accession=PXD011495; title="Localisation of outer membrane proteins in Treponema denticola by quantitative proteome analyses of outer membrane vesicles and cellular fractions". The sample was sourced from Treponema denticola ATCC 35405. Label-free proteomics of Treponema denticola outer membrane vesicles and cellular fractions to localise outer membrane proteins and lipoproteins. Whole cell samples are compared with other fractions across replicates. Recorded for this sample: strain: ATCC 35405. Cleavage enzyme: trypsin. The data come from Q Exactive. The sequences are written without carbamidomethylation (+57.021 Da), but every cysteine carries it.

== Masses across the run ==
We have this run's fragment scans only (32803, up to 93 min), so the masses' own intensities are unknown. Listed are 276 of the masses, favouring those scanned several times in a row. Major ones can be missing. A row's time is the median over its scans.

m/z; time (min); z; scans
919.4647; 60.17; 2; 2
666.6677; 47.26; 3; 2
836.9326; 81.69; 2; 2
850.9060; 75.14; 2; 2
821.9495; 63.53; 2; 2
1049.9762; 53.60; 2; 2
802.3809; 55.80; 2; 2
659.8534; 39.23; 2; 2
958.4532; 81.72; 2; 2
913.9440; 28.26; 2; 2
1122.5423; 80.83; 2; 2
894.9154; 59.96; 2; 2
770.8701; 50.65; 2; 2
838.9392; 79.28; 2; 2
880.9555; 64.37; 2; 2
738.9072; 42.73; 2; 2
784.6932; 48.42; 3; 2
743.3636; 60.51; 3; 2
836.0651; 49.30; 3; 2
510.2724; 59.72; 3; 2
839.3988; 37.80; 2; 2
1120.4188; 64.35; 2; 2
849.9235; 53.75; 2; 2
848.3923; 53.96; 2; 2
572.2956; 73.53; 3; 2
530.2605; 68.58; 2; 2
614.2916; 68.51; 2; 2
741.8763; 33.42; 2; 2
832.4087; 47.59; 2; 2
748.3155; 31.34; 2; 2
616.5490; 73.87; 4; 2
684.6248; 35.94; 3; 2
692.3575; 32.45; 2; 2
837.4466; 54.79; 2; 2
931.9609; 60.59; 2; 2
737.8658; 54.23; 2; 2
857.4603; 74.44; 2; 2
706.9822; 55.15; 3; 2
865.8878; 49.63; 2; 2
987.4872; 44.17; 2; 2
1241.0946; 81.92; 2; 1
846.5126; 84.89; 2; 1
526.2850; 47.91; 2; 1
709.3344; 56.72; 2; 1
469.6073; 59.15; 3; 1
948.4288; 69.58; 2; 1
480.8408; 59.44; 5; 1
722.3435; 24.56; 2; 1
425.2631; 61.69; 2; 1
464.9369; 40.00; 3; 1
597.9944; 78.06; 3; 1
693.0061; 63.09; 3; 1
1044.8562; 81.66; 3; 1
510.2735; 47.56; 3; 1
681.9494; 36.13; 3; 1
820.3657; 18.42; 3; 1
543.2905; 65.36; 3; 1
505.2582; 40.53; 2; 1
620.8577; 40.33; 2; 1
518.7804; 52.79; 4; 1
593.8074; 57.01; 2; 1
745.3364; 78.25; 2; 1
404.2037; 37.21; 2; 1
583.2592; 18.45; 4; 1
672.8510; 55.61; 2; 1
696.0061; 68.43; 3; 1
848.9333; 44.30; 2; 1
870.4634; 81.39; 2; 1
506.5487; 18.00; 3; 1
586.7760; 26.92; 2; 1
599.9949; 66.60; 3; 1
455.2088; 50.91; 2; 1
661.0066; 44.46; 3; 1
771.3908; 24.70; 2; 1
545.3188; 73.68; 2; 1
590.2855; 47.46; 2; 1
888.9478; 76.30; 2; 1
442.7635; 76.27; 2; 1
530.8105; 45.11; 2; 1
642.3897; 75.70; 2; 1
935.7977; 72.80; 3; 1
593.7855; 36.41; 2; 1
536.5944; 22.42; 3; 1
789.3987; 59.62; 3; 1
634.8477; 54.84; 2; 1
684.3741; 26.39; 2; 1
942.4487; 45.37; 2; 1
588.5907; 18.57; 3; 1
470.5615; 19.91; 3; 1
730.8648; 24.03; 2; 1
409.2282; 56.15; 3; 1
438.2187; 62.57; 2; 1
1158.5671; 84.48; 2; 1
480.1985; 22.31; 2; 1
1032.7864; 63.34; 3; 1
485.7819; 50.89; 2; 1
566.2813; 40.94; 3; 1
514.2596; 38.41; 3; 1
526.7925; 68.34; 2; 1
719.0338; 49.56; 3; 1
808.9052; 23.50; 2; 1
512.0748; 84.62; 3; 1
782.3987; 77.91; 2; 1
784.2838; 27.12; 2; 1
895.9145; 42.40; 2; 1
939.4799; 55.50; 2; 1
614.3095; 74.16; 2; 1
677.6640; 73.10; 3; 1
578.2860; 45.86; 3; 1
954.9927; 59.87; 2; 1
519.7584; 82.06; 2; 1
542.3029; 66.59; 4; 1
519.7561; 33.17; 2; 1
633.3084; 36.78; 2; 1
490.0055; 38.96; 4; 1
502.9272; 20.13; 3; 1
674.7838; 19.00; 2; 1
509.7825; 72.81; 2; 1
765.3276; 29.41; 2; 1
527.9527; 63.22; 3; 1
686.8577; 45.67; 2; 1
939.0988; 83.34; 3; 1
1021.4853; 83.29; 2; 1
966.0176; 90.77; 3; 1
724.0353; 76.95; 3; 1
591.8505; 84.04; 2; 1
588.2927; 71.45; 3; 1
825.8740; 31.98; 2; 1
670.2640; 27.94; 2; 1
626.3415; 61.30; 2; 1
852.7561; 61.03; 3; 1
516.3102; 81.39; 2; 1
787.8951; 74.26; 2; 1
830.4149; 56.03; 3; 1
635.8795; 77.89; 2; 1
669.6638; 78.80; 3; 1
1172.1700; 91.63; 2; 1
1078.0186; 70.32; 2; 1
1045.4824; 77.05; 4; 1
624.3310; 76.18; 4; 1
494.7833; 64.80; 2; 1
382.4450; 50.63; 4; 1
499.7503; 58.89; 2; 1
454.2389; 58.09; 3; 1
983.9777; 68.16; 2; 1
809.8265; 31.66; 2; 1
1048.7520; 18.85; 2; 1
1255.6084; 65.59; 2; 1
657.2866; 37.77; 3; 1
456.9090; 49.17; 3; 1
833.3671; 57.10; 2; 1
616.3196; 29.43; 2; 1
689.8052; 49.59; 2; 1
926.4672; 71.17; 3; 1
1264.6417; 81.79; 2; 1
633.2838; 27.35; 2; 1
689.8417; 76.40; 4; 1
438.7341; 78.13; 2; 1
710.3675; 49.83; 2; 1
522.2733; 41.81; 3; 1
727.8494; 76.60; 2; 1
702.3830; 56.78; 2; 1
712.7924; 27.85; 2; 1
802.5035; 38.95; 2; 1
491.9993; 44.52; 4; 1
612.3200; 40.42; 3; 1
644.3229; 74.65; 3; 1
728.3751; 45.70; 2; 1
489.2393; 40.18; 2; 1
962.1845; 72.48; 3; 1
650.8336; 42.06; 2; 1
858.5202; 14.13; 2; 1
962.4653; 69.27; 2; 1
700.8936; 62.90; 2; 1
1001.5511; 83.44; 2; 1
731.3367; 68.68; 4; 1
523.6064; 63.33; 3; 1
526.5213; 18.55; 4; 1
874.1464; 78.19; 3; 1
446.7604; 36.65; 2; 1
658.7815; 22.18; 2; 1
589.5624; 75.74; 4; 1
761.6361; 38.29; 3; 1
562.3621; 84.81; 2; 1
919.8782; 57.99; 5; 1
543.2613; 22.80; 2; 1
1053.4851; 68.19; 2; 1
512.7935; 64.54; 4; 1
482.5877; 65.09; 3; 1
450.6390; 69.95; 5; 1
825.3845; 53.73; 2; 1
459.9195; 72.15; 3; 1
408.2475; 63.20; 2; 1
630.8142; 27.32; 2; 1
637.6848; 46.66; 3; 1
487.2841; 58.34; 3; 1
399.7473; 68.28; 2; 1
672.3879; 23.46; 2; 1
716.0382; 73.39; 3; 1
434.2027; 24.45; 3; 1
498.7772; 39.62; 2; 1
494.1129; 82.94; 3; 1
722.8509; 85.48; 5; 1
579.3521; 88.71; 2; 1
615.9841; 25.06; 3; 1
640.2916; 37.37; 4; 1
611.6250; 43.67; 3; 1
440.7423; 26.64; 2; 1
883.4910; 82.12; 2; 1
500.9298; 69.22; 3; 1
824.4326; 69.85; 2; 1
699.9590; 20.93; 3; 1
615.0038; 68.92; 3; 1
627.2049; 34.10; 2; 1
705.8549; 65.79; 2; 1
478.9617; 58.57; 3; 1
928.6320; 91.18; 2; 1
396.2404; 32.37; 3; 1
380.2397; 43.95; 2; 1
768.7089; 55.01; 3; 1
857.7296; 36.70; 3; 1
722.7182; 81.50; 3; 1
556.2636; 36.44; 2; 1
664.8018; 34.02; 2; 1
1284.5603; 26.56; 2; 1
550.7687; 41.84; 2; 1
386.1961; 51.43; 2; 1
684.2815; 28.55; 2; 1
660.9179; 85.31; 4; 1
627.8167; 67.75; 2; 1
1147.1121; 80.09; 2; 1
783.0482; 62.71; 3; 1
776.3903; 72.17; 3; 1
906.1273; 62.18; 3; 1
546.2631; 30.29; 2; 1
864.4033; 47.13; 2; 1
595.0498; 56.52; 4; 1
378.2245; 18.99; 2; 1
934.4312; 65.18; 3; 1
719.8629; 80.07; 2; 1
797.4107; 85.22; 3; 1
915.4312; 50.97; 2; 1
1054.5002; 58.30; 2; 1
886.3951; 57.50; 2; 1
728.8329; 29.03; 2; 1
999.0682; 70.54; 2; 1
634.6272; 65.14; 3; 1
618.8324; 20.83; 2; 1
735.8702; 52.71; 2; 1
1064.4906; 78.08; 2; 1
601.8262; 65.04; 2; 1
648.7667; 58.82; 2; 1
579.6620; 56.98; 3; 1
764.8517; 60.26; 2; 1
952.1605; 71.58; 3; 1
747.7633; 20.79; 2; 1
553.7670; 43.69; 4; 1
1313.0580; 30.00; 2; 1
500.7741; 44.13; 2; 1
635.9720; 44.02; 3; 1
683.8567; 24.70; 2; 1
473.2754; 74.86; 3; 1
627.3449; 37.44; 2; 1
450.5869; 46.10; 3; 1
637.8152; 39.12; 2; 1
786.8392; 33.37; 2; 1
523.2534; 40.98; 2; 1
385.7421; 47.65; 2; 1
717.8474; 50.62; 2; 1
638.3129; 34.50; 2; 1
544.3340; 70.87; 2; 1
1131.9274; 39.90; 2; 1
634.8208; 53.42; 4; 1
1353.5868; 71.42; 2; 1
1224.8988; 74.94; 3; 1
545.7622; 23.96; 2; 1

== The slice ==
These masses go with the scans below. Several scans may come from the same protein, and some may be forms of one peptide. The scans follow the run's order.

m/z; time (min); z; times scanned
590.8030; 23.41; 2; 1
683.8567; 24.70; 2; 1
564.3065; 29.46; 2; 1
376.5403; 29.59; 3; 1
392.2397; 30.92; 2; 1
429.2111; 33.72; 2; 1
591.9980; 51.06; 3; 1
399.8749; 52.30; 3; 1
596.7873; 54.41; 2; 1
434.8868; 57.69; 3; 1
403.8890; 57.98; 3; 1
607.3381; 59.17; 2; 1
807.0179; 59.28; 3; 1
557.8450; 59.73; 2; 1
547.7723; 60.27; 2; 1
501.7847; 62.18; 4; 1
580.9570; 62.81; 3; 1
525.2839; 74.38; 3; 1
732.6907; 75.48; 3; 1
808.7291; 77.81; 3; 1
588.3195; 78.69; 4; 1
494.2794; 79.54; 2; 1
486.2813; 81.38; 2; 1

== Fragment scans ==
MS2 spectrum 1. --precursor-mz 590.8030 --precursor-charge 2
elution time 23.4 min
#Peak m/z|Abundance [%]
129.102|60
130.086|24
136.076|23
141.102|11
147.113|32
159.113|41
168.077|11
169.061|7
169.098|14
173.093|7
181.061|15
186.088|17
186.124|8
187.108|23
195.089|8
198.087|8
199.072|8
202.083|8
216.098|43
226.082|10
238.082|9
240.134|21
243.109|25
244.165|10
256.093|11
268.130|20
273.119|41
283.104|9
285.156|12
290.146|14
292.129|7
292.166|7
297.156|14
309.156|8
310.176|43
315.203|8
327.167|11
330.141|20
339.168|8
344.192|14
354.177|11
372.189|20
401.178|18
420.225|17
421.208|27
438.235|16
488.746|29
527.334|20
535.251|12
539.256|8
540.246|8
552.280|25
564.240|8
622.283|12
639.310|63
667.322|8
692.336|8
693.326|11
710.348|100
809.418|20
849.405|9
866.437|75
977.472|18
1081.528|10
Leading candidate: VSQGVASNQYK (firm)
Source protein: Alpha-2-macroglobulin family protein (TDE_2137, Q73KT0)
Explained peaks: 147.113 = y1 +K | 310.176 = y2 +Y | 438.235 = y3 +Q | 552.280 = y4 +N | 639.310 = y5 +S | 710.348 = y6 +A | 809.418 = y7 +V | 866.437 = y8 +G | 1081.528 = y10 +SQ | 187.108 = b2 +VS | 372.189 = b4 +QG | 129.102 = y1-H2O | 130.086 = y1-NH3 | 292.166 = y2-H2O | 420.225 = y3-H2O | 421.208 = y3-NH3 | 535.251 = y4-NH3 | 622.283 = y5-NH3 | 692.336 = y6-H2O | 693.326 = y6-NH3 | 849.405 = y8-NH3 | 977.472 = y9-NH3 | 488.746 = y9-H2O²⁺ | 169.098 = b2-H2O | 297.156 = b3-H2O | 354.177 = b4-H2O | 159.113 = a2 | 344.192 = a4 | 186.088 = internal-QG | 198.087 = internal-SQ-H2O | 202.083 = internal-SN | 216.098 = internal-SQ | 243.109 = internal-NQ | 273.119 = internal-SQG | 285.156 = internal-QGV | 292.129 = internal-QY | 330.141 = internal-SNQ | 401.178 = internal-ASNQ | 136.076 = Y immonium

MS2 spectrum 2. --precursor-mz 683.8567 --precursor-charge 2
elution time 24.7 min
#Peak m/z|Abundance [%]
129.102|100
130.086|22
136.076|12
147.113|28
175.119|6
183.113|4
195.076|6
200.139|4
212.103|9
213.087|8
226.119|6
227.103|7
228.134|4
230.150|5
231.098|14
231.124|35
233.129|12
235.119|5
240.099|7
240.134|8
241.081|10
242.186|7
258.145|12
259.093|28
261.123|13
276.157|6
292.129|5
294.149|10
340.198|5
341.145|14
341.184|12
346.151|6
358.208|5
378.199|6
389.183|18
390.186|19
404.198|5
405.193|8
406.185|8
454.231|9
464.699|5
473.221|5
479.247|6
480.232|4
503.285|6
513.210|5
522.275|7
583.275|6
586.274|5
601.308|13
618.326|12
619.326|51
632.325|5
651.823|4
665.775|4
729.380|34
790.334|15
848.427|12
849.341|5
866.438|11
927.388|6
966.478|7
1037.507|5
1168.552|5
Leading candidate: EEIKHPENLEK as its M+1 isotope (firm)
Source protein: Alpha-2-macroglobulin family protein (TDE_2137, Q73KT0)
Explained peaks: 147.113 = y1 +K | 276.157 = y2 +E | 503.285 = y4 +NL | 632.325 = y5 +E | 729.380 = y6 +P | 866.438 = y7 +H | 259.093 = b2 +EE | 129.102 = y1-H2O | 130.086 = y1-NH3 | 258.145 = y2-H2O | 848.427 = y7-H2O | 241.081 = b2-H2O | 619.326 = b5-H2O | 480.232 = b8-H2O²⁺ | 231.098 = a2 | 341.145 = internal-PEN | 454.231 = internal-PENL | 583.275 = internal-PENLE

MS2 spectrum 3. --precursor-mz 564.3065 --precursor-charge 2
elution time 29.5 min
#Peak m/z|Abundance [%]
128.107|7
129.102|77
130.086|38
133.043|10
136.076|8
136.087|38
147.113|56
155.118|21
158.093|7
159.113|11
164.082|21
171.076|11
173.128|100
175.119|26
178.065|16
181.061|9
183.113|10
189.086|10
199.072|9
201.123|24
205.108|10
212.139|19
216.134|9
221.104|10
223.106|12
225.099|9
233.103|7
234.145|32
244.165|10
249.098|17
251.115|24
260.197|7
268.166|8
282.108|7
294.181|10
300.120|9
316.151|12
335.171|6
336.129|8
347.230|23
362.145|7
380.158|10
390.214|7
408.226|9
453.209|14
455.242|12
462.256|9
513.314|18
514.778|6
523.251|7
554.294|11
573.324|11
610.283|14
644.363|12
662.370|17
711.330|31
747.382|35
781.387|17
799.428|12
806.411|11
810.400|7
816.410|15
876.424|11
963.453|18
Leading candidate: TVQHSLDISK (firm)
Source protein: Alpha-2-macroglobulin family protein (TDE_2137, Q73KT0)
Explained peaks: 147.113 = y1 +K | 234.145 = y2 +S | 347.230 = y3 +I | 462.256 = y4 +D | 662.370 = y6 +SL | 799.428 = y7 +H | 201.123 = b2 +TV | 781.387 = b7 | 129.102 = y1-H2O | 130.086 = y1-NH3 | 216.134 = y2-H2O | 644.363 = y6-H2O | 455.242 = y8-H2O²⁺ | 183.113 = b2-H2O | 173.128 = a2 | 316.151 = internal-SLD | 453.209 = internal-HSLD
Likely co-fragmented peptide: ESTVTSDNFK (2+), giving 294.181 = y2 | 408.226 = y3 | 523.251 = y4 | 610.283 = y5 | 711.330 = y6 | 810.400 = y7

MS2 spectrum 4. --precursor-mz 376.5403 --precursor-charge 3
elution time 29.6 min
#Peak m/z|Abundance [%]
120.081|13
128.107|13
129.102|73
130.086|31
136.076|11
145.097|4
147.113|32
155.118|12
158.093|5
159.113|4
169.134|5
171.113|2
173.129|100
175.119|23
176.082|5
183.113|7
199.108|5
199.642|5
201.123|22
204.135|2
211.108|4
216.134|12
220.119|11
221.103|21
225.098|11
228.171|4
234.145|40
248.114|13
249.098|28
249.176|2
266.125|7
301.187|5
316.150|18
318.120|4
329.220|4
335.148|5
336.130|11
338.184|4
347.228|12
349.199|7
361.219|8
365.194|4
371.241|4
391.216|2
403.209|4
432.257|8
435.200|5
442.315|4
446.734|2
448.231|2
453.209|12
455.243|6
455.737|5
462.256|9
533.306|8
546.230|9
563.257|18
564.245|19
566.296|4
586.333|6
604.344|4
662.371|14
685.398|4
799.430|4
The same neutral mass as scan 3, in a different charge state and at about the same time. Recurring here: scan 3's b2, y1, y2, y3, y4, y6 and y7.
Leading candidate: TVQHSLDISK (firm)
Source protein: Alpha-2-macroglobulin family protein (TDE_2137, Q73KT0)
Explained peaks: 147.113 = y1 +K | 234.145 = y2 +S | 347.228 = y3 +I | 462.256 = y4 +D | 662.371 = y6 +SL | 799.430 = y7 +H | 201.123 = b2 +TV | 129.102 = y1-H2O | 130.086 = y1-NH3 | 216.134 = y2-H2O | 329.220 = y3-H2O | 391.216 = y7-H2O²⁺ | 455.243 = y8-H2O²⁺ | 455.737 = y8-NH3²⁺ | 183.113 = b2-H2O | 448.231 = b4-H2O | 173.129 = a2 | 301.187 = a3 | 225.098 = internal-HS | 266.125 = internal-QH | 316.150 = internal-SLD | 338.184 = internal-HSL | 365.194 = internal-VQH | 453.209 = internal-HSLD

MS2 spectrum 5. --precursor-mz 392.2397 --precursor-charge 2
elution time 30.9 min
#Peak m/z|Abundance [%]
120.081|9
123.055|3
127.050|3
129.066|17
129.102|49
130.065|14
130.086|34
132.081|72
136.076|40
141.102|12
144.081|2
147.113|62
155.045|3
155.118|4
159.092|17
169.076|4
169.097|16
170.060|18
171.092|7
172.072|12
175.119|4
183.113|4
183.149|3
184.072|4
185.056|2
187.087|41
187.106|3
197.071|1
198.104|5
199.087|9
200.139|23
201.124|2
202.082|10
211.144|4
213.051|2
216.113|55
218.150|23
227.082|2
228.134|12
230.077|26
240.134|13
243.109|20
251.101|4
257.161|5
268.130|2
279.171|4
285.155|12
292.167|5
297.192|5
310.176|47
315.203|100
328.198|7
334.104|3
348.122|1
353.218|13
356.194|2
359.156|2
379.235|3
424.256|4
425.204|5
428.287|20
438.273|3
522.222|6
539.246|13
Leading candidate: AGNIIPAK (firm)
Source protein: Alpha-2-macroglobulin family protein (TDE_2137, Q73KT0)
Explained peaks: 147.113 = y1 +K | 218.150 = y2 +A | 315.203 = y3 +P | 428.287 = y4 +I | 129.066 = b2 +AG | 243.109 = b3 +N | 356.194 = b4 +I | 129.102 = y1-H2O | 130.086 = y1-NH3 | 200.139 = y2-H2O | 201.124 = y2-NH3 | 297.192 = y3-H2O | 328.198 = a4 | 285.155 = internal-GNI | 438.273 = internal-NIIP

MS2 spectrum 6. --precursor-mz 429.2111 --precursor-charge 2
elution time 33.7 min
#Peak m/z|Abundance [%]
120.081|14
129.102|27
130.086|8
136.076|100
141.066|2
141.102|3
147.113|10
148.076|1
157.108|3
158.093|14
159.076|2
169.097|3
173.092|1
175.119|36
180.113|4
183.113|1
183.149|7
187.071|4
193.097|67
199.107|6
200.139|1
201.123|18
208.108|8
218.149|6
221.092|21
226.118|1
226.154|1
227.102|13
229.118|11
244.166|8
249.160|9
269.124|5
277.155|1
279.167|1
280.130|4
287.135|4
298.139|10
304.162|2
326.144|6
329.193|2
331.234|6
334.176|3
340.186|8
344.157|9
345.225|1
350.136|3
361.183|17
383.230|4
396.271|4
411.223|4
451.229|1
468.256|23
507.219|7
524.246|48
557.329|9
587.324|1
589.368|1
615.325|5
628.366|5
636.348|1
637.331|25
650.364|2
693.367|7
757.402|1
Leading candidate: GYIYGER (good)
Source protein: Alpha-2-macroglobulin family protein (TDE_2137, Q73KT0)
Explained peaks: 175.119 = y1 +R | 304.162 = y2 +E | 361.183 = y3 +G | 524.246 = y4 +Y | 637.331 = y5 +I | 221.092 = b2 +GY | 334.176 = b3 +I | 157.108 = y1-H2O | 158.093 = y1-NH3 | 287.135 = y2-NH3 | 344.157 = y3-NH3 | 507.219 = y4-NH3 | 193.097 = a2 | 159.076 = internal-GE-CO | 187.071 = internal-GE | 249.160 = internal-YI-CO | 277.155 = internal-YI | 350.136 = internal-YGE | 136.076 = Y immonium

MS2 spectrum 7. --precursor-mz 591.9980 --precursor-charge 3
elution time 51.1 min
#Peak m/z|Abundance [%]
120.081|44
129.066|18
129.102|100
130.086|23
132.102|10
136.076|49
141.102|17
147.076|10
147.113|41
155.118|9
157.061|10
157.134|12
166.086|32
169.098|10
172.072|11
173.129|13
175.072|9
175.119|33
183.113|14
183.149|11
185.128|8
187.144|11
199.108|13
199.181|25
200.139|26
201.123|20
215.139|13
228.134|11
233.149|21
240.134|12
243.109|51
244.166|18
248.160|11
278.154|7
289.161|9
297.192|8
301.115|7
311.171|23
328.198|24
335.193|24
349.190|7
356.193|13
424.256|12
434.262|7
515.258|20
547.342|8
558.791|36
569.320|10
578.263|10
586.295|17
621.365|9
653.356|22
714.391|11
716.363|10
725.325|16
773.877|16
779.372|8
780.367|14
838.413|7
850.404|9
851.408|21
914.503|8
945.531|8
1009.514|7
Against scan 5, the neutral mass is about 990.51 Da heavier. Recurring here: that scan's b2, b3, b4 and y1.
Leading candidate: AGNIIPAKEM[+15.9949]SVLVSTK (firm)
Source protein: Alpha-2-macroglobulin family protein (TDE_2137, Q73KT0)
Explained peaks: 147.113 = y1 +K | 248.160 = y2 +T | 335.193 = y3 +S | 434.262 = y4 +V | 547.342 = y5 +L | 1009.514 = y9 | 653.356 = y12²⁺ +PAK | 129.066 = b2 +AG | 243.109 = b3 +N | 356.193 = b4 +I | 129.102 = y1-H2O | 130.086 = y1-NH3 | 945.531 = y9-CH4SO | 328.198 = a4 | 297.192 = internal-PAK

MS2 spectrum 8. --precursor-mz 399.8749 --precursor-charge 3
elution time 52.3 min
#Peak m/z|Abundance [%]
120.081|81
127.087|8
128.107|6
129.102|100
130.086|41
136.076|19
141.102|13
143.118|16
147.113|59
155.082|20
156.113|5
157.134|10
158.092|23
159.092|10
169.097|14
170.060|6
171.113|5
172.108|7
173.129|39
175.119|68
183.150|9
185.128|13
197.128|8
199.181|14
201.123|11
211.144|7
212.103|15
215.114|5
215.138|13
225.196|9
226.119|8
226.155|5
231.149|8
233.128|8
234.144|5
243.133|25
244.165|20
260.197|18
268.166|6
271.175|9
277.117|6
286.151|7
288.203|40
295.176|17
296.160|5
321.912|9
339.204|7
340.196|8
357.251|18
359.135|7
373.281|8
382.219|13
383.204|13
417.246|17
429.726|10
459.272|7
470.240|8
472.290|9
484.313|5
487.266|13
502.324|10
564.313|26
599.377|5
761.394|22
Leading candidate: KFPGGM[+15.9949]FELR (good)
Source protein: Alpha-2-macroglobulin family protein (TDE_2137, Q73KT0)
Explained peaks: 175.119 = y1 +R | 288.203 = y2 +L | 417.246 = y3 +E | 564.313 = y4 +F | 487.266 = b5 | 158.092 = y1-NH3 | 271.175 = y2-NH3 | 761.394 = y7-CH4SO | 470.240 = b5-NH3 | 459.272 = a5 | 212.103 = internal-PGG | 359.135 = internal-PGGM[+15.9949] | 120.081 = F immonium

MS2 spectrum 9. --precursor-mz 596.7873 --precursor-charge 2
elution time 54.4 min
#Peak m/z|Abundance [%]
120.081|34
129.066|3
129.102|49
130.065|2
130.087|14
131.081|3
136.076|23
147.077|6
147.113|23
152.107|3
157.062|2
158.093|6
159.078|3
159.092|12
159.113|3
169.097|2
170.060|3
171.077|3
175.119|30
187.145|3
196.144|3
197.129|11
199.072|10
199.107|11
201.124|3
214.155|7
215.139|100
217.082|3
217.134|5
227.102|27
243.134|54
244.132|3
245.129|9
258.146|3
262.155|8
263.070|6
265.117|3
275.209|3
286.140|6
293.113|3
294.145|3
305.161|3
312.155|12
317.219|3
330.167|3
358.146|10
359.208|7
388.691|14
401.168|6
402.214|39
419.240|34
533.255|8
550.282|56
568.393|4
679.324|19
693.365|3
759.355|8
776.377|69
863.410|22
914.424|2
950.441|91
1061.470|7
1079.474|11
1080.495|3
Leading candidate: LESSPEMPFR (firm)
Source protein: Alpha-2-macroglobulin family protein (TDE_2137, Q73KT0)
Explained peaks: 175.119 = y1 +R | 419.240 = y3 +PF | 550.282 = y4 +M | 679.324 = y5 +E | 776.377 = y6 +P | 388.691 = y6²⁺ | 863.410 = y7 +S | 950.441 = y8 +S | 1079.474 = y9 +E | 243.134 = b2 +LE | 330.167 = b3 +S | 158.093 = y1-NH3 | 305.161 = y2-NH3 | 402.214 = y3-NH3 | 533.255 = y4-NH3 | 759.355 = y6-NH3 | 1061.470 = y9-H2O | 312.155 = b3-H2O | 215.139 = a2 | 199.072 = internal-ES-H2O | 199.107 = internal-PE-CO | 217.082 = internal-ES | 217.134 = internal-PF-CO | 227.102 = internal-PE | 245.129 = internal-PF | 358.146 = internal-PEM | 401.168 = internal-ESSP | 120.081 = F immonium

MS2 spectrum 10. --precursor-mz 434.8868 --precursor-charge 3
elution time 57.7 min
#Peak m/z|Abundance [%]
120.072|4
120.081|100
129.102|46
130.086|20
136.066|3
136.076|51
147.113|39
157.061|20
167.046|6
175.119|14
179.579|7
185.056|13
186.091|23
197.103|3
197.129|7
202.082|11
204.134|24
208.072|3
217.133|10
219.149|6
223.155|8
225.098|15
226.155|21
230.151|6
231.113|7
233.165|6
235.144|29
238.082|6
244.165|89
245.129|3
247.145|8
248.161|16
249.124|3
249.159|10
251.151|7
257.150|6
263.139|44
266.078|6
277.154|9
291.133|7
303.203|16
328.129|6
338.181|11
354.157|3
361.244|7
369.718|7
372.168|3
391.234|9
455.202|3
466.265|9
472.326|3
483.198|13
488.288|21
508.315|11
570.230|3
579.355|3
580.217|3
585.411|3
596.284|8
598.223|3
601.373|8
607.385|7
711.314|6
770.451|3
Leading candidate: SNEFSHLPFPK (firm)
Source protein: Alpha-2-macroglobulin family protein (TDE_2137, Q73KT0)
Explained peaks: 147.113 = y1 +K | 244.165 = y2 +P | 391.234 = y3 +F | 488.288 = y4 +P | 601.373 = y5 +L | 369.718 = y6²⁺ +H | 202.082 = b2 +SN | 129.102 = y1-H2O | 130.086 = y1-NH3 | 226.155 = y2-H2O | 185.056 = b2-NH3 | 338.181 = internal-SHL | 354.157 = internal-FSH-H2O | 372.168 = internal-FSH | 120.081 = F immonium

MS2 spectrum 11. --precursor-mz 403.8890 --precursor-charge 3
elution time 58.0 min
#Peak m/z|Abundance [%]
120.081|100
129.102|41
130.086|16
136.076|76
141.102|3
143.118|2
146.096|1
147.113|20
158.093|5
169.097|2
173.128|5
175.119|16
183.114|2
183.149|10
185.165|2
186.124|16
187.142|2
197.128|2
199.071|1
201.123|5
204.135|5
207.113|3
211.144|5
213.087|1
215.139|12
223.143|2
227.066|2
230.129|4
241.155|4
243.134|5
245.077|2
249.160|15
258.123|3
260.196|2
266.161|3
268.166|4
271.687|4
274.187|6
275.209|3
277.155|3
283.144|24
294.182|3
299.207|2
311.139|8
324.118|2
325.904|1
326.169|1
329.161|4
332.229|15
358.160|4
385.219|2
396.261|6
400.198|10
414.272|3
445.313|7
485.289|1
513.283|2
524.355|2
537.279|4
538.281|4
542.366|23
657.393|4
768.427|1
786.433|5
Leading candidate: FYLEDPLGKK (firm)
Source protein: Alpha-2-macroglobulin family protein (TDE_2137, Q73KT0)
Explained peaks: 147.113 = y1 +K | 275.209 = y2 +K | 332.229 = y3 +G | 445.313 = y4 +L | 542.366 = y5 +P | 271.687 = y5²⁺ | 657.393 = y6 +D | 786.433 = y7 +E | 311.139 = b2 +FY | 129.102 = y1-H2O | 130.086 = y1-NH3 | 768.427 = y7-H2O | 283.144 = a2 | 183.149 = internal-PL-CO | 186.124 = internal-GK | 211.144 = internal-PL | 213.087 = internal-DP | 215.139 = internal-LE-CO | 227.066 = internal-ED-H2O | 243.134 = internal-LE | 245.077 = internal-ED | 249.160 = internal-YL-CO | 268.166 = internal-PLG | 277.155 = internal-YL | 299.207 = internal-LGK | 326.169 = internal-DPL | 358.160 = internal-LED | 396.261 = internal-PLGK | 120.081 = F immonium | 136.076 = Y immonium

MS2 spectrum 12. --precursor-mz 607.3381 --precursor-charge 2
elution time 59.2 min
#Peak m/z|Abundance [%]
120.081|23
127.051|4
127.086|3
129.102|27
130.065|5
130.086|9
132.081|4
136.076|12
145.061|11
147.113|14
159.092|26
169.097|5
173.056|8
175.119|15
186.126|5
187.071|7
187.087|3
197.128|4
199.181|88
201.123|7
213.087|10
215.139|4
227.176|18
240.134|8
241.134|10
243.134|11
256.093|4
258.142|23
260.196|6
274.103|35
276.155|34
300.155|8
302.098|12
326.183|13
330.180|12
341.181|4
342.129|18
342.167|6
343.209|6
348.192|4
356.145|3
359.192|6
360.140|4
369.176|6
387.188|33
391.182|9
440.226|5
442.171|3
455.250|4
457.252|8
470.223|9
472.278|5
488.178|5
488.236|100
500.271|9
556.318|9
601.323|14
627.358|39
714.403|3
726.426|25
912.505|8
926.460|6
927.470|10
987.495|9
Leading candidate: LISGELIPDEK (firm)
Source protein: Alpha-2-macroglobulin family protein (TDE_2137, Q73KT0)
Explained peaks: 147.113 = y1 +K | 276.155 = y2 +E | 391.182 = y3 +D | 488.236 = y4 +P | 601.323 = y5 +I | 714.403 = y6 +L | 987.495 = y9 +SGE | 227.176 = b2 +LI | 500.271 = b5 +SGE | 129.102 = y1-H2O | 130.086 = y1-NH3 | 258.142 = y2-H2O | 470.223 = y4-H2O | 199.181 = a2 | 472.278 = a5 | 127.051 = internal-SG-H2O | 145.061 = internal-SG | 187.071 = internal-GE | 201.123 = internal-IS | 213.087 = internal-PD | 215.139 = internal-EL-CO | 243.134 = internal-EL | 256.093 = internal-SGE-H2O | 274.103 = internal-SGE | 300.155 = internal-GEL | 342.129 = internal-PDE | 387.188 = internal-ISGE

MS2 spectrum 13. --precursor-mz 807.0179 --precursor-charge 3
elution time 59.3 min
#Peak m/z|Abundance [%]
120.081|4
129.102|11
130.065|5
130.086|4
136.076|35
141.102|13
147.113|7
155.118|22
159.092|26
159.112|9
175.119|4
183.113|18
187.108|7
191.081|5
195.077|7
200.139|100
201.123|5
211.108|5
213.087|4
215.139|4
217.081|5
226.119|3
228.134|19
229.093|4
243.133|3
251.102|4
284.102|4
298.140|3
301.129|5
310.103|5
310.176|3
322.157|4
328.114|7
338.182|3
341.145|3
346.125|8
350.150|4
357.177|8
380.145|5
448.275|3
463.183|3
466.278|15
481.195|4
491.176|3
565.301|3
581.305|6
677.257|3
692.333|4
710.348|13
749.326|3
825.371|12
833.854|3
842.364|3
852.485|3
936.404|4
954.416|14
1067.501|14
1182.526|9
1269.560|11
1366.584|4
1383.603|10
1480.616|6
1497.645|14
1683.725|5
Leading candidate: NIETDYWNNSDIEDEDRYK (firm)
Source protein: Alpha-2-macroglobulin family protein (TDE_2137, Q73KT0)
Explained peaks: 147.113 = y1 +K | 310.176 = y2 +Y | 466.278 = y3 +R | 581.305 = y4 +D | 710.348 = y5 +E | 825.371 = y6 +D | 954.416 = y7 +E | 1067.501 = y8 +I | 1182.526 = y9 +D | 1269.560 = y10 +S | 1383.603 = y11 +N | 1497.645 = y12 +N | 749.326 = y12²⁺ | 1683.725 = y13 +W | 842.364 = y13²⁺ | 228.134 = b2 +NI | 357.177 = b3 +E | 129.102 = y1-H2O | 130.086 = y1-NH3 | 692.333 = y5-H2O | 936.404 = y7-H2O | 1366.584 = y11-NH3 | 1480.616 = y12-NH3 | 833.854 = y13-NH3²⁺ | 211.108 = b2-NH3 | 200.139 = a2 | 215.139 = internal-IE-CO | 217.081 = internal-TD | 229.093 = internal-NN | 243.133 = internal-IE | 301.129 = internal-WN | 322.157 = internal-YW-CO | 328.114 = internal-ETD-H2O | 346.125 = internal-ETD | 350.150 = internal-YW | 380.145 = internal-TDY | 136.076 = Y immonium | 159.092 = W immonium

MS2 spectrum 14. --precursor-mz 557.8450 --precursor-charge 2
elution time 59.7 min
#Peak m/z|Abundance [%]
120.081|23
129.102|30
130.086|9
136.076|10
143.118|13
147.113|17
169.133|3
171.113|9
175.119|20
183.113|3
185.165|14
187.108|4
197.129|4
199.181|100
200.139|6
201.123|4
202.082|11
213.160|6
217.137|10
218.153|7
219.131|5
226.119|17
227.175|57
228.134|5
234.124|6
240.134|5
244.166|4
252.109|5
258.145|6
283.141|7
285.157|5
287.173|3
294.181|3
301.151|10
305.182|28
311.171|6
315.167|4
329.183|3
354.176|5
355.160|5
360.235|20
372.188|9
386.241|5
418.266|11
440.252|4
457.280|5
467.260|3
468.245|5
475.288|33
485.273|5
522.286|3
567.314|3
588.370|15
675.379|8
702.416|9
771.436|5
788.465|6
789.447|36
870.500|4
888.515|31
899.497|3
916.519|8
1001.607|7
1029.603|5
Leading candidate: ILVSNIGLSAK (firm)
Source protein: Alpha-2-macroglobulin family protein (TDE_2137, Q73KT0)
Explained peaks: 147.113 = y1 +K | 218.153 = y2 +A | 305.182 = y3 +S | 418.266 = y4 +L | 475.288 = y5 +G | 588.370 = y6 +I | 702.416 = y7 +N | 789.447 = y8 +S | 888.515 = y9 +V | 1001.607 = y10 +L | 227.175 = b2 +IL | 129.102 = y1-H2O | 130.086 = y1-NH3 | 200.139 = y2-H2O | 201.123 = y2-NH3 | 287.173 = y3-H2O | 457.280 = y5-H2O | 771.436 = y8-H2O | 870.500 = y9-H2O | 199.181 = a2 | 143.118 = internal-IG-CO | 171.113 = internal-IG | 185.165 = internal-LV-CO | 187.108 = internal-VS | 202.082 = internal-SN | 213.160 = internal-LV | 228.134 = internal-NI | 240.134 = internal-GLS-H2O | 258.145 = internal-GLS | 283.141 = internal-VSN-H2O | 285.157 = internal-NIG | 301.151 = internal-VSN | 315.167 = internal-SNI | 329.183 = internal-GLSA | 372.188 = internal-SNIG

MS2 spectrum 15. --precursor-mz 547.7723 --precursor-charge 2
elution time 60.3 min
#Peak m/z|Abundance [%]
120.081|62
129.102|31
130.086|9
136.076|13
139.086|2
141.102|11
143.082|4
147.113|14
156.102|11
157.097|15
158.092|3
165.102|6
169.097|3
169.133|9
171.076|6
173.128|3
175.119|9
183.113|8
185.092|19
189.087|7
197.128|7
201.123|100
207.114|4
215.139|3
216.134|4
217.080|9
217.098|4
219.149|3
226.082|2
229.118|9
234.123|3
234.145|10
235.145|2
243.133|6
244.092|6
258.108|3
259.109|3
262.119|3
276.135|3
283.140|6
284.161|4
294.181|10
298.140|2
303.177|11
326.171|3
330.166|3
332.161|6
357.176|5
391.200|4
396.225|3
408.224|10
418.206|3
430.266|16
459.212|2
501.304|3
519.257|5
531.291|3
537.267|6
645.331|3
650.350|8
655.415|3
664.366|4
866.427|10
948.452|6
Leading candidate: DISEIENFK (firm)
Source protein: Alpha-2-macroglobulin family protein (TDE_2137, Q73KT0)
Explained peaks: 147.113 = y1 +K | 294.181 = y2 +F | 408.224 = y3 +N | 537.267 = y4 +E | 650.350 = y5 +I | 866.427 = y7 +SE | 229.118 = b2 +DI | 129.102 = y1-H2O | 130.086 = y1-NH3 | 391.200 = y3-NH3 | 519.257 = y4-H2O | 298.140 = b3-H2O | 201.123 = a2 | 189.087 = internal-SE-CO | 215.139 = internal-EI-CO | 217.080 = internal-SE | 226.082 = internal-EN-H2O | 234.123 = internal-NF-CO | 243.133 = internal-EI | 244.092 = internal-EN | 262.119 = internal-NF | 330.166 = internal-ISE | 357.176 = internal-IEN | 459.212 = internal-SEIE | 120.081 = F immonium

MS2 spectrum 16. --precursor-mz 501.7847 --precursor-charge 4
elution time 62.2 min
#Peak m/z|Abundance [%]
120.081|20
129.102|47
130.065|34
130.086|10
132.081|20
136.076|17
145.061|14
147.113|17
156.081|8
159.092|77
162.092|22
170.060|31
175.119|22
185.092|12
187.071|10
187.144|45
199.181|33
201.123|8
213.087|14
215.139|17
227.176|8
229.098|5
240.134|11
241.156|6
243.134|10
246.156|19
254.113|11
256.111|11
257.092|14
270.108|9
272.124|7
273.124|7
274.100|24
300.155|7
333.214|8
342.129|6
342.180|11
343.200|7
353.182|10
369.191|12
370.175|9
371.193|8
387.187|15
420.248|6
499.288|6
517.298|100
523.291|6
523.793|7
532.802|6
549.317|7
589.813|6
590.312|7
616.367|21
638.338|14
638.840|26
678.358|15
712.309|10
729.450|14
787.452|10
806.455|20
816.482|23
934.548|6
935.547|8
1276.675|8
Leading candidate: LISGELIPDEKKENIFR as its M+3 isotope (firm)
Source protein: Alpha-2-macroglobulin family protein (TDE_2137, Q73KT0)
Explained peaks: 175.119 = y1 +R | 549.317 = y4 +NIF | 678.358 = y5 +E | 806.455 = y6 +K | 934.548 = y7 +K | 589.813 = y9²⁺ +DE | 638.338 = y10²⁺ +P | 227.176 = b2 +LI | 523.291 = y8-H2O²⁺ | 199.181 = a2 | 120.081 = F immonium | 523.793 = y8-H2O²⁺ isotope | 590.312 = y9²⁺ isotope | 638.840 = y10²⁺ isotope | 935.547 = y7 isotope

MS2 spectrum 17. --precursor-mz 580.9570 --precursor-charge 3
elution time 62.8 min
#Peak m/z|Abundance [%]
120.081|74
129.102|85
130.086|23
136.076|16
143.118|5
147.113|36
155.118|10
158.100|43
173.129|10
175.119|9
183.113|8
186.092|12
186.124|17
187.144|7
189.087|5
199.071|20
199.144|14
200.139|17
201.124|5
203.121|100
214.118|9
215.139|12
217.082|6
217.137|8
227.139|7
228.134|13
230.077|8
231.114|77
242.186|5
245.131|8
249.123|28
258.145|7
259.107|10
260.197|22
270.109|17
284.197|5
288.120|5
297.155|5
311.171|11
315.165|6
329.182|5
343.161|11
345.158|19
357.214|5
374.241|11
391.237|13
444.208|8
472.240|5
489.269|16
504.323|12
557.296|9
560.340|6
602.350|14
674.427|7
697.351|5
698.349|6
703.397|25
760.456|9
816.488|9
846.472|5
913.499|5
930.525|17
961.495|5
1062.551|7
Leading candidate: EFESGKTDGDGLLMLK as its M+1 isotope (firm)
Source protein: Alpha-2-macroglobulin family protein (TDE_2137, Q73KT0)
Explained peaks: 147.113 = y1 +K | 260.197 = y2 +L | 391.237 = y3 +M | 504.323 = y4 +L | 674.427 = y6 +GL | 846.472 = y8 +GD | 961.495 = y9 +D | 1062.551 = y10 +T | 129.102 = y1-H2O | 130.086 = y1-NH3 | 242.186 = y2-H2O | 259.107 = b2-H2O | 249.123 = a2 | 230.077 = internal-GDG | 284.197 = internal-GLL | 343.161 = internal-GDGL | 120.081 = F immonium

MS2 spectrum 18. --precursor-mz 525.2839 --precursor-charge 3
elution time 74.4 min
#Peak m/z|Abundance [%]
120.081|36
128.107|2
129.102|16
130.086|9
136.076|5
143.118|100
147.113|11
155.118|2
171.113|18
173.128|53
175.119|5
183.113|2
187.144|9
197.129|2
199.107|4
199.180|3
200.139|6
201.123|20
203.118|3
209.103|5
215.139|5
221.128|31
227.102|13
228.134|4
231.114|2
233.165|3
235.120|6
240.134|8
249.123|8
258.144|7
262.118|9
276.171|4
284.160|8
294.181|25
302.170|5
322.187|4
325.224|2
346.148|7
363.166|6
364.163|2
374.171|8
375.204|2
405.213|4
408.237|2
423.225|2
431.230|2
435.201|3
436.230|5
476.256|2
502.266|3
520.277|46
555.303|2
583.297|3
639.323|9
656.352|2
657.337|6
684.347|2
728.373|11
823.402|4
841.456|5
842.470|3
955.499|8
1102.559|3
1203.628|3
Leading candidate: GISLTFNIAHPEFK (firm)
Source protein: Alpha-2-macroglobulin family protein (TDE_2137, Q73KT0)
Explained peaks: 147.113 = y1 +K | 294.181 = y2 +F | 423.225 = y3 +E | 520.277 = y4 +P | 657.337 = y5 +H | 728.373 = y6 +A | 841.456 = y7 +I | 955.499 = y8 +N | 1102.559 = y9 +F | 1203.628 = y10 +T | 171.113 = b2 +GI | 258.144 = b3 +S | 129.102 = y1-H2O | 130.086 = y1-NH3 | 276.171 = y2-H2O | 405.213 = y3-H2O | 502.266 = y4-H2O | 639.323 = y5-H2O | 240.134 = b3-H2O | 143.118 = a2 | 173.128 = internal-IS-CO | 183.113 = internal-IS-H2O | 187.144 = internal-LT-CO | 197.129 = internal-LT-H2O | 199.107 = internal-PE-CO | 200.139 = internal-NI-CO | 201.123 = internal-IS | 209.103 = internal-AH | 215.139 = internal-LT | 221.128 = internal-TF-CO | 227.102 = internal-PE | 228.134 = internal-NI | 231.114 = internal-TF-H2O | 235.120 = internal-HP | 249.123 = internal-TF | 262.118 = internal-FN | 284.160 = internal-SLT-H2O | 302.170 = internal-SLT | 322.187 = internal-IAH | 346.148 = internal-HPE-H2O | 363.166 = internal-TFN | 364.163 = internal-HPE | 374.171 = internal-PEF | 375.204 = internal-FNI | 435.201 = internal-AHPE | 436.230 = internal-NIAH | 120.081 = F immonium

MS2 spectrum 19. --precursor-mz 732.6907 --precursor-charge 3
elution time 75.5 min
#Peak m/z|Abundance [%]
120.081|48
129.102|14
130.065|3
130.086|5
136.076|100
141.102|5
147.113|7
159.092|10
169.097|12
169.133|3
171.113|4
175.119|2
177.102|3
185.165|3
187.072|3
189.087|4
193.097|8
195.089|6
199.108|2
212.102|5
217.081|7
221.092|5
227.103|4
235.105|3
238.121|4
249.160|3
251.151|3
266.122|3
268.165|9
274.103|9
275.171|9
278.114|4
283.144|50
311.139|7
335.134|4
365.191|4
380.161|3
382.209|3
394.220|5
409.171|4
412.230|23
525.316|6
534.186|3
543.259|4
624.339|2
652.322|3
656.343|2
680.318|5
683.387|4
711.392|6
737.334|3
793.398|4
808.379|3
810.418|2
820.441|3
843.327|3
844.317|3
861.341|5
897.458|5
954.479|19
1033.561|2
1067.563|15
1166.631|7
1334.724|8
Leading candidate: YFSEGYNPAVLGGEWLHGAK as its M+1 isotope (firm)
Source protein: Alpha-2-macroglobulin family protein (TDE_2137, Q73KT0)
Explained peaks: 147.113 = y1 +K | 275.171 = y3 +GA | 412.230 = y4 +H | 525.316 = y5 +L | 711.392 = y6 +W | 897.458 = y8 +GE | 954.479 = y9 +G | 1067.563 = y10 +L | 1166.631 = y11 +V | 1334.724 = y13 +PA | 311.139 = b2 +YF | 861.341 = b7 | 129.102 = y1-H2O | 130.086 = y1-NH3 | 394.220 = y4-H2O | 380.161 = b3-H2O | 843.327 = b7-H2O | 844.317 = b7-NH3 | 283.144 = a2 | 141.102 = internal-PA-CO | 169.097 = internal-PA | 171.113 = internal-AV | 187.072 = internal-EG | 189.087 = internal-SE-CO | 193.097 = internal-GY-CO | 195.089 = internal-HG | 212.102 = internal-NP | 217.081 = internal-SE | 221.092 = internal-GY | 251.151 = internal-LH | 266.122 = internal-HGA | 268.165 = internal-PAV | 274.103 = internal-SEG | 278.114 = internal-YN | 335.134 = internal-GYN | 382.209 = internal-NPAV | 120.081 = F immonium | 136.076 = Y immonium | 159.092 = W immonium

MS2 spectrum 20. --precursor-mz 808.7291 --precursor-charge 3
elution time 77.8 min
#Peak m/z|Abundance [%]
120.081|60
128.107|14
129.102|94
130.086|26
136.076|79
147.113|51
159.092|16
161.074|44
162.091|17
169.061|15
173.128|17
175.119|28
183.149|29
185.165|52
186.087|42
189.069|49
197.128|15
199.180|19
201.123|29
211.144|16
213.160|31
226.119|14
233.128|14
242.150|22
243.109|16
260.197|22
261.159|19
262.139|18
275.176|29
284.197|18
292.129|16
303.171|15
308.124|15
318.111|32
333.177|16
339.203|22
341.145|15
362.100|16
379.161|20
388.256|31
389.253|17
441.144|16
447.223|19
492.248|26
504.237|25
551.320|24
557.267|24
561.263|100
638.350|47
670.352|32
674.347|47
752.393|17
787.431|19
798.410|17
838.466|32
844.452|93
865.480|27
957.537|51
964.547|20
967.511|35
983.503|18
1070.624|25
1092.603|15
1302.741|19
Leading candidate: KNDQALQNAMDDIESISYGALK (firm)
Source protein: Alpha-2-macroglobulin family protein (TDE_2137, Q73KT0)
Explained peaks: 147.113 = y1 +K | 260.197 = y2 +L | 388.256 = y4 +GA | 551.320 = y5 +Y | 638.350 = y6 +S | 838.466 = y8 +SI | 967.511 = y9 +E | 557.267 = b5 | 670.352 = b6 +L | 798.410 = b7 +Q | 492.248 = b9²⁺ +NA | 129.102 = y1-H2O | 130.086 = y1-NH3 | 226.119 = b2-NH3 | 341.145 = b3-NH3 | 242.150 = internal-GAL | 292.129 = internal-YGA | 308.124 = internal-SYG | 318.111 = internal-AMD | 362.100 = internal-MDD | 379.161 = internal-SYGA | 136.076 = Y immonium

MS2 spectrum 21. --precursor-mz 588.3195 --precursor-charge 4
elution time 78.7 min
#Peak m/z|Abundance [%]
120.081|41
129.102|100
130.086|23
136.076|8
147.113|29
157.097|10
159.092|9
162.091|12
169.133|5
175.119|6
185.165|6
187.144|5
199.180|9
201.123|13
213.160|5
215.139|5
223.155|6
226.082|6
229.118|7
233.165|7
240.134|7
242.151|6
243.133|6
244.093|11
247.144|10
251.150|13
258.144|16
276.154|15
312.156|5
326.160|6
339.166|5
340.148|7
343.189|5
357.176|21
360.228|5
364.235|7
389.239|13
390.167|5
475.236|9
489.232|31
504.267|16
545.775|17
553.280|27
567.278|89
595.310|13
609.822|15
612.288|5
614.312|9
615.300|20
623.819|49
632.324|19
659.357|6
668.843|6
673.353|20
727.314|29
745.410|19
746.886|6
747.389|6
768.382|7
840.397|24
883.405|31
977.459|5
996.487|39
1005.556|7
Leading candidate: GVWRPGDDIHLVFILQDLEK (firm)
Source protein: Alpha-2-macroglobulin family protein (TDE_2137, Q73KT0)
Explained peaks: 147.113 = y1 +K | 276.154 = y2 +E | 389.239 = y3 +L | 504.267 = y4 +D | 632.324 = y5 +Q | 745.410 = y6 +L | 1005.556 = y8 +FI | 157.097 = b2 +GV | 768.382 = b7 | 883.405 = b8 +D | 996.487 = b9 +I | 567.278 = b10²⁺ +H | 623.819 = b11²⁺ +L | 673.353 = b12²⁺ +V | 746.886 = b13²⁺ +F | 130.086 = y1-NH3 | 258.144 = y2-H2O | 614.312 = y5-H2O | 615.300 = y5-NH3 | 129.102 = a2 | 185.165 = internal-LV-CO | 201.123 = internal-DI-CO | 213.160 = internal-LV | 215.139 = internal-LE-CO | 223.155 = internal-IH-CO | 229.118 = internal-DI | 242.151 = internal-LQ | 243.133 = internal-LE | 244.093 = internal-QD | 247.144 = internal-VF | 251.150 = internal-IH | 343.189 = internal-WR | 357.176 = internal-LQD | 360.228 = internal-LVF | 364.235 = internal-IHL | 120.081 = F immonium | 159.092 = W immonium | 747.389 = b13²⁺ isotope

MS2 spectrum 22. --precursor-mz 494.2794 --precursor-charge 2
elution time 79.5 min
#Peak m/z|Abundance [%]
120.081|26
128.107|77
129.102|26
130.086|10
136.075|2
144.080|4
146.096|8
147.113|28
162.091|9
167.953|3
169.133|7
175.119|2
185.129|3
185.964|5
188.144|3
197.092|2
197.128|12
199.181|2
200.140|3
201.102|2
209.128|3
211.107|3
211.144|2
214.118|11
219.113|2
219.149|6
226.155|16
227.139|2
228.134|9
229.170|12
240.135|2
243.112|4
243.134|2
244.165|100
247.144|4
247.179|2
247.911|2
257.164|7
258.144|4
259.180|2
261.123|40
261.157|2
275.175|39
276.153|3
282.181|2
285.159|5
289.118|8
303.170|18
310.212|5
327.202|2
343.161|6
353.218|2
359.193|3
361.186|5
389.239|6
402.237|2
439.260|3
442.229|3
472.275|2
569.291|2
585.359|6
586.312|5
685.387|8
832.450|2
Leading candidate: [+42.0106]-LFVNLDPK (good)
Source protein: Alpha-2-macroglobulin family protein (TDE_2137, Q73KT0)
Explained peaks: 147.113 = y1 +K | 244.165 = y2 +P | 359.193 = y3 +D | 472.275 = y4 +L | 586.312 = y5 +N | 685.387 = y6 +V | 832.450 = y7 +F | 303.170 = b2 +[+42.0106]-LF | 402.237 = b3 +V | 129.102 = y1-H2O | 130.086 = y1-NH3 | 226.155 = y2-H2O | 227.139 = y2-NH3 | 569.291 = y5-NH3 | 285.159 = b2-H2O | 128.107 = a1 | 275.175 = a2 | 200.140 = internal-NL-CO | 214.118 = internal-VN | 219.149 = internal-FV-CO | 228.134 = internal-NL | 247.144 = internal-FV | 327.202 = internal-VNL | 343.161 = internal-NLD | 361.186 = internal-FVN | 442.229 = internal-VNLD | 120.081 = F immonium

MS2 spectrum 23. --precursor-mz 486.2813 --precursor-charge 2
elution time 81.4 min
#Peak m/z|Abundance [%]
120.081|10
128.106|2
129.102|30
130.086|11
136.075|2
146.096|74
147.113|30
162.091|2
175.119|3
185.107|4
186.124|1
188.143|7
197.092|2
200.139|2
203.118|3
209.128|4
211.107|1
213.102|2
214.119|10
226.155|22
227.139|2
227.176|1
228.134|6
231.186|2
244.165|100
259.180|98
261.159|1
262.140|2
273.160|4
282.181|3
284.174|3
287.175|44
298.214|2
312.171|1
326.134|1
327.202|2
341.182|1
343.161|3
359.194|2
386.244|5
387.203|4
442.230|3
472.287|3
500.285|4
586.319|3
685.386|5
Against scan 22, this peptide measures about 16.00 Da lighter. The peaks in common include that scan's y1, y2, y3, y5 and y6. Moved by the same mass: scan 22's b2 to 287.175, b3 to 386.244.
Leading candidate: [+26.0157]-LFVNLDPK (good)
Source protein: Alpha-2-macroglobulin family protein (TDE_2137, Q73KT0)
Explained peaks: 147.113 = y1 +K | 244.165 = y2 +P | 359.194 = y3 +D | 586.319 = y5 +NL | 685.386 = y6 +V | 287.175 = b2 +[+26.0157]-LF | 386.244 = b3 +V | 500.285 = b4 +N | 129.102 = y1-H2O | 130.086 = y1-NH3 | 226.155 = y2-H2O | 227.139 = y2-NH3 | 341.182 = y3-H2O | 259.180 = a2 | 186.124 = internal-VN-CO | 200.139 = internal-NL-CO | 214.119 = internal-VN | 228.134 = internal-NL | 327.202 = internal-VNL | 343.161 = internal-NLD | 442.230 = internal-VNLD | 120.081 = F immonium

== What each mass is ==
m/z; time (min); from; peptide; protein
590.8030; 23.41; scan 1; VSQGVASNQYK; Alpha-2-macroglobulin family protein (Q73KT0)
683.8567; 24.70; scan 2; EEIKHPENLEK as its M+1 isotope; Alpha-2-macroglobulin family protein (Q73KT0)
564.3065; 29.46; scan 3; TVQHSLDISK; Alpha-2-macroglobulin family protein (Q73KT0)
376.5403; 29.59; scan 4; TVQHSLDISK; Alpha-2-macroglobulin family protein (Q73KT0)
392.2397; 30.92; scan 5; AGNIIPAK; Alpha-2-macroglobulin family protein (Q73KT0)
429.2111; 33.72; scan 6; GYIYGER; Alpha-2-macroglobulin family protein (Q73KT0)
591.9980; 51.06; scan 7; AGNIIPAKEM[+15.9949]SVLVSTK; Alpha-2-macroglobulin family protein (Q73KT0)
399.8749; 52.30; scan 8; KFPGGM[+15.9949]FELR; Alpha-2-macroglobulin family protein (Q73KT0)
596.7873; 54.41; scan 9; LESSPEMPFR; Alpha-2-macroglobulin family protein (Q73KT0)
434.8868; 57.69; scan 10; SNEFSHLPFPK; Alpha-2-macroglobulin family protein (Q73KT0)
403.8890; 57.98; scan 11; FYLEDPLGKK; Alpha-2-macroglobulin family protein (Q73KT0)
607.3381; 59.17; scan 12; LISGELIPDEK; Alpha-2-macroglobulin family protein (Q73KT0)
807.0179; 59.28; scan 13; NIETDYWNNSDIEDEDRYK; Alpha-2-macroglobulin family protein (Q73KT0)
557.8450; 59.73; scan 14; ILVSNIGLSAK; Alpha-2-macroglobulin family protein (Q73KT0)
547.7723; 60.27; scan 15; DISEIENFK; Alpha-2-macroglobulin family protein (Q73KT0)
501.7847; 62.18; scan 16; LISGELIPDEKKENIFR as its M+3 isotope; Alpha-2-macroglobulin family protein (Q73KT0)
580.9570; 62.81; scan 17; EFESGKTDGDGLLMLK as its M+1 isotope; Alpha-2-macroglobulin family protein (Q73KT0)
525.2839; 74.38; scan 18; GISLTFNIAHPEFK; Alpha-2-macroglobulin family protein (Q73KT0)
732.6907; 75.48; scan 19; YFSEGYNPAVLGGEWLHGAK as its M+1 isotope; Alpha-2-macroglobulin family protein (Q73KT0)
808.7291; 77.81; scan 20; KNDQALQNAMDDIESISYGALK; Alpha-2-macroglobulin family protein (Q73KT0)
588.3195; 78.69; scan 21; GVWRPGDDIHLVFILQDLEK; Alpha-2-macroglobulin family protein (Q73KT0)
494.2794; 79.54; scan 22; [+42.0106]-LFVNLDPK; Alpha-2-macroglobulin family protein (Q73KT0)
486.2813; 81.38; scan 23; [+26.0157]-LFVNLDPK; Alpha-2-macroglobulin family protein (Q73KT0)

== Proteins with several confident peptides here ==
- Scans 1, 2, 3, 4, 5, 6, 7, 8, 9, 10, 11, 12, 13, 14, 15, 16, 17, 18, 19, 20, 21, 22 and 23: 21 peptides of Alpha-2-macroglobulin family protein (TDE_2137, Q73KT0). These scans cover residues 12-33, 44-54, 106-136, 173-183, 258-267, 326-342, 398-407, 411-420, 436-474, 502-512, 546-561, 605-631, 641-650, 704-711 and 714-733 of its 1834 residues.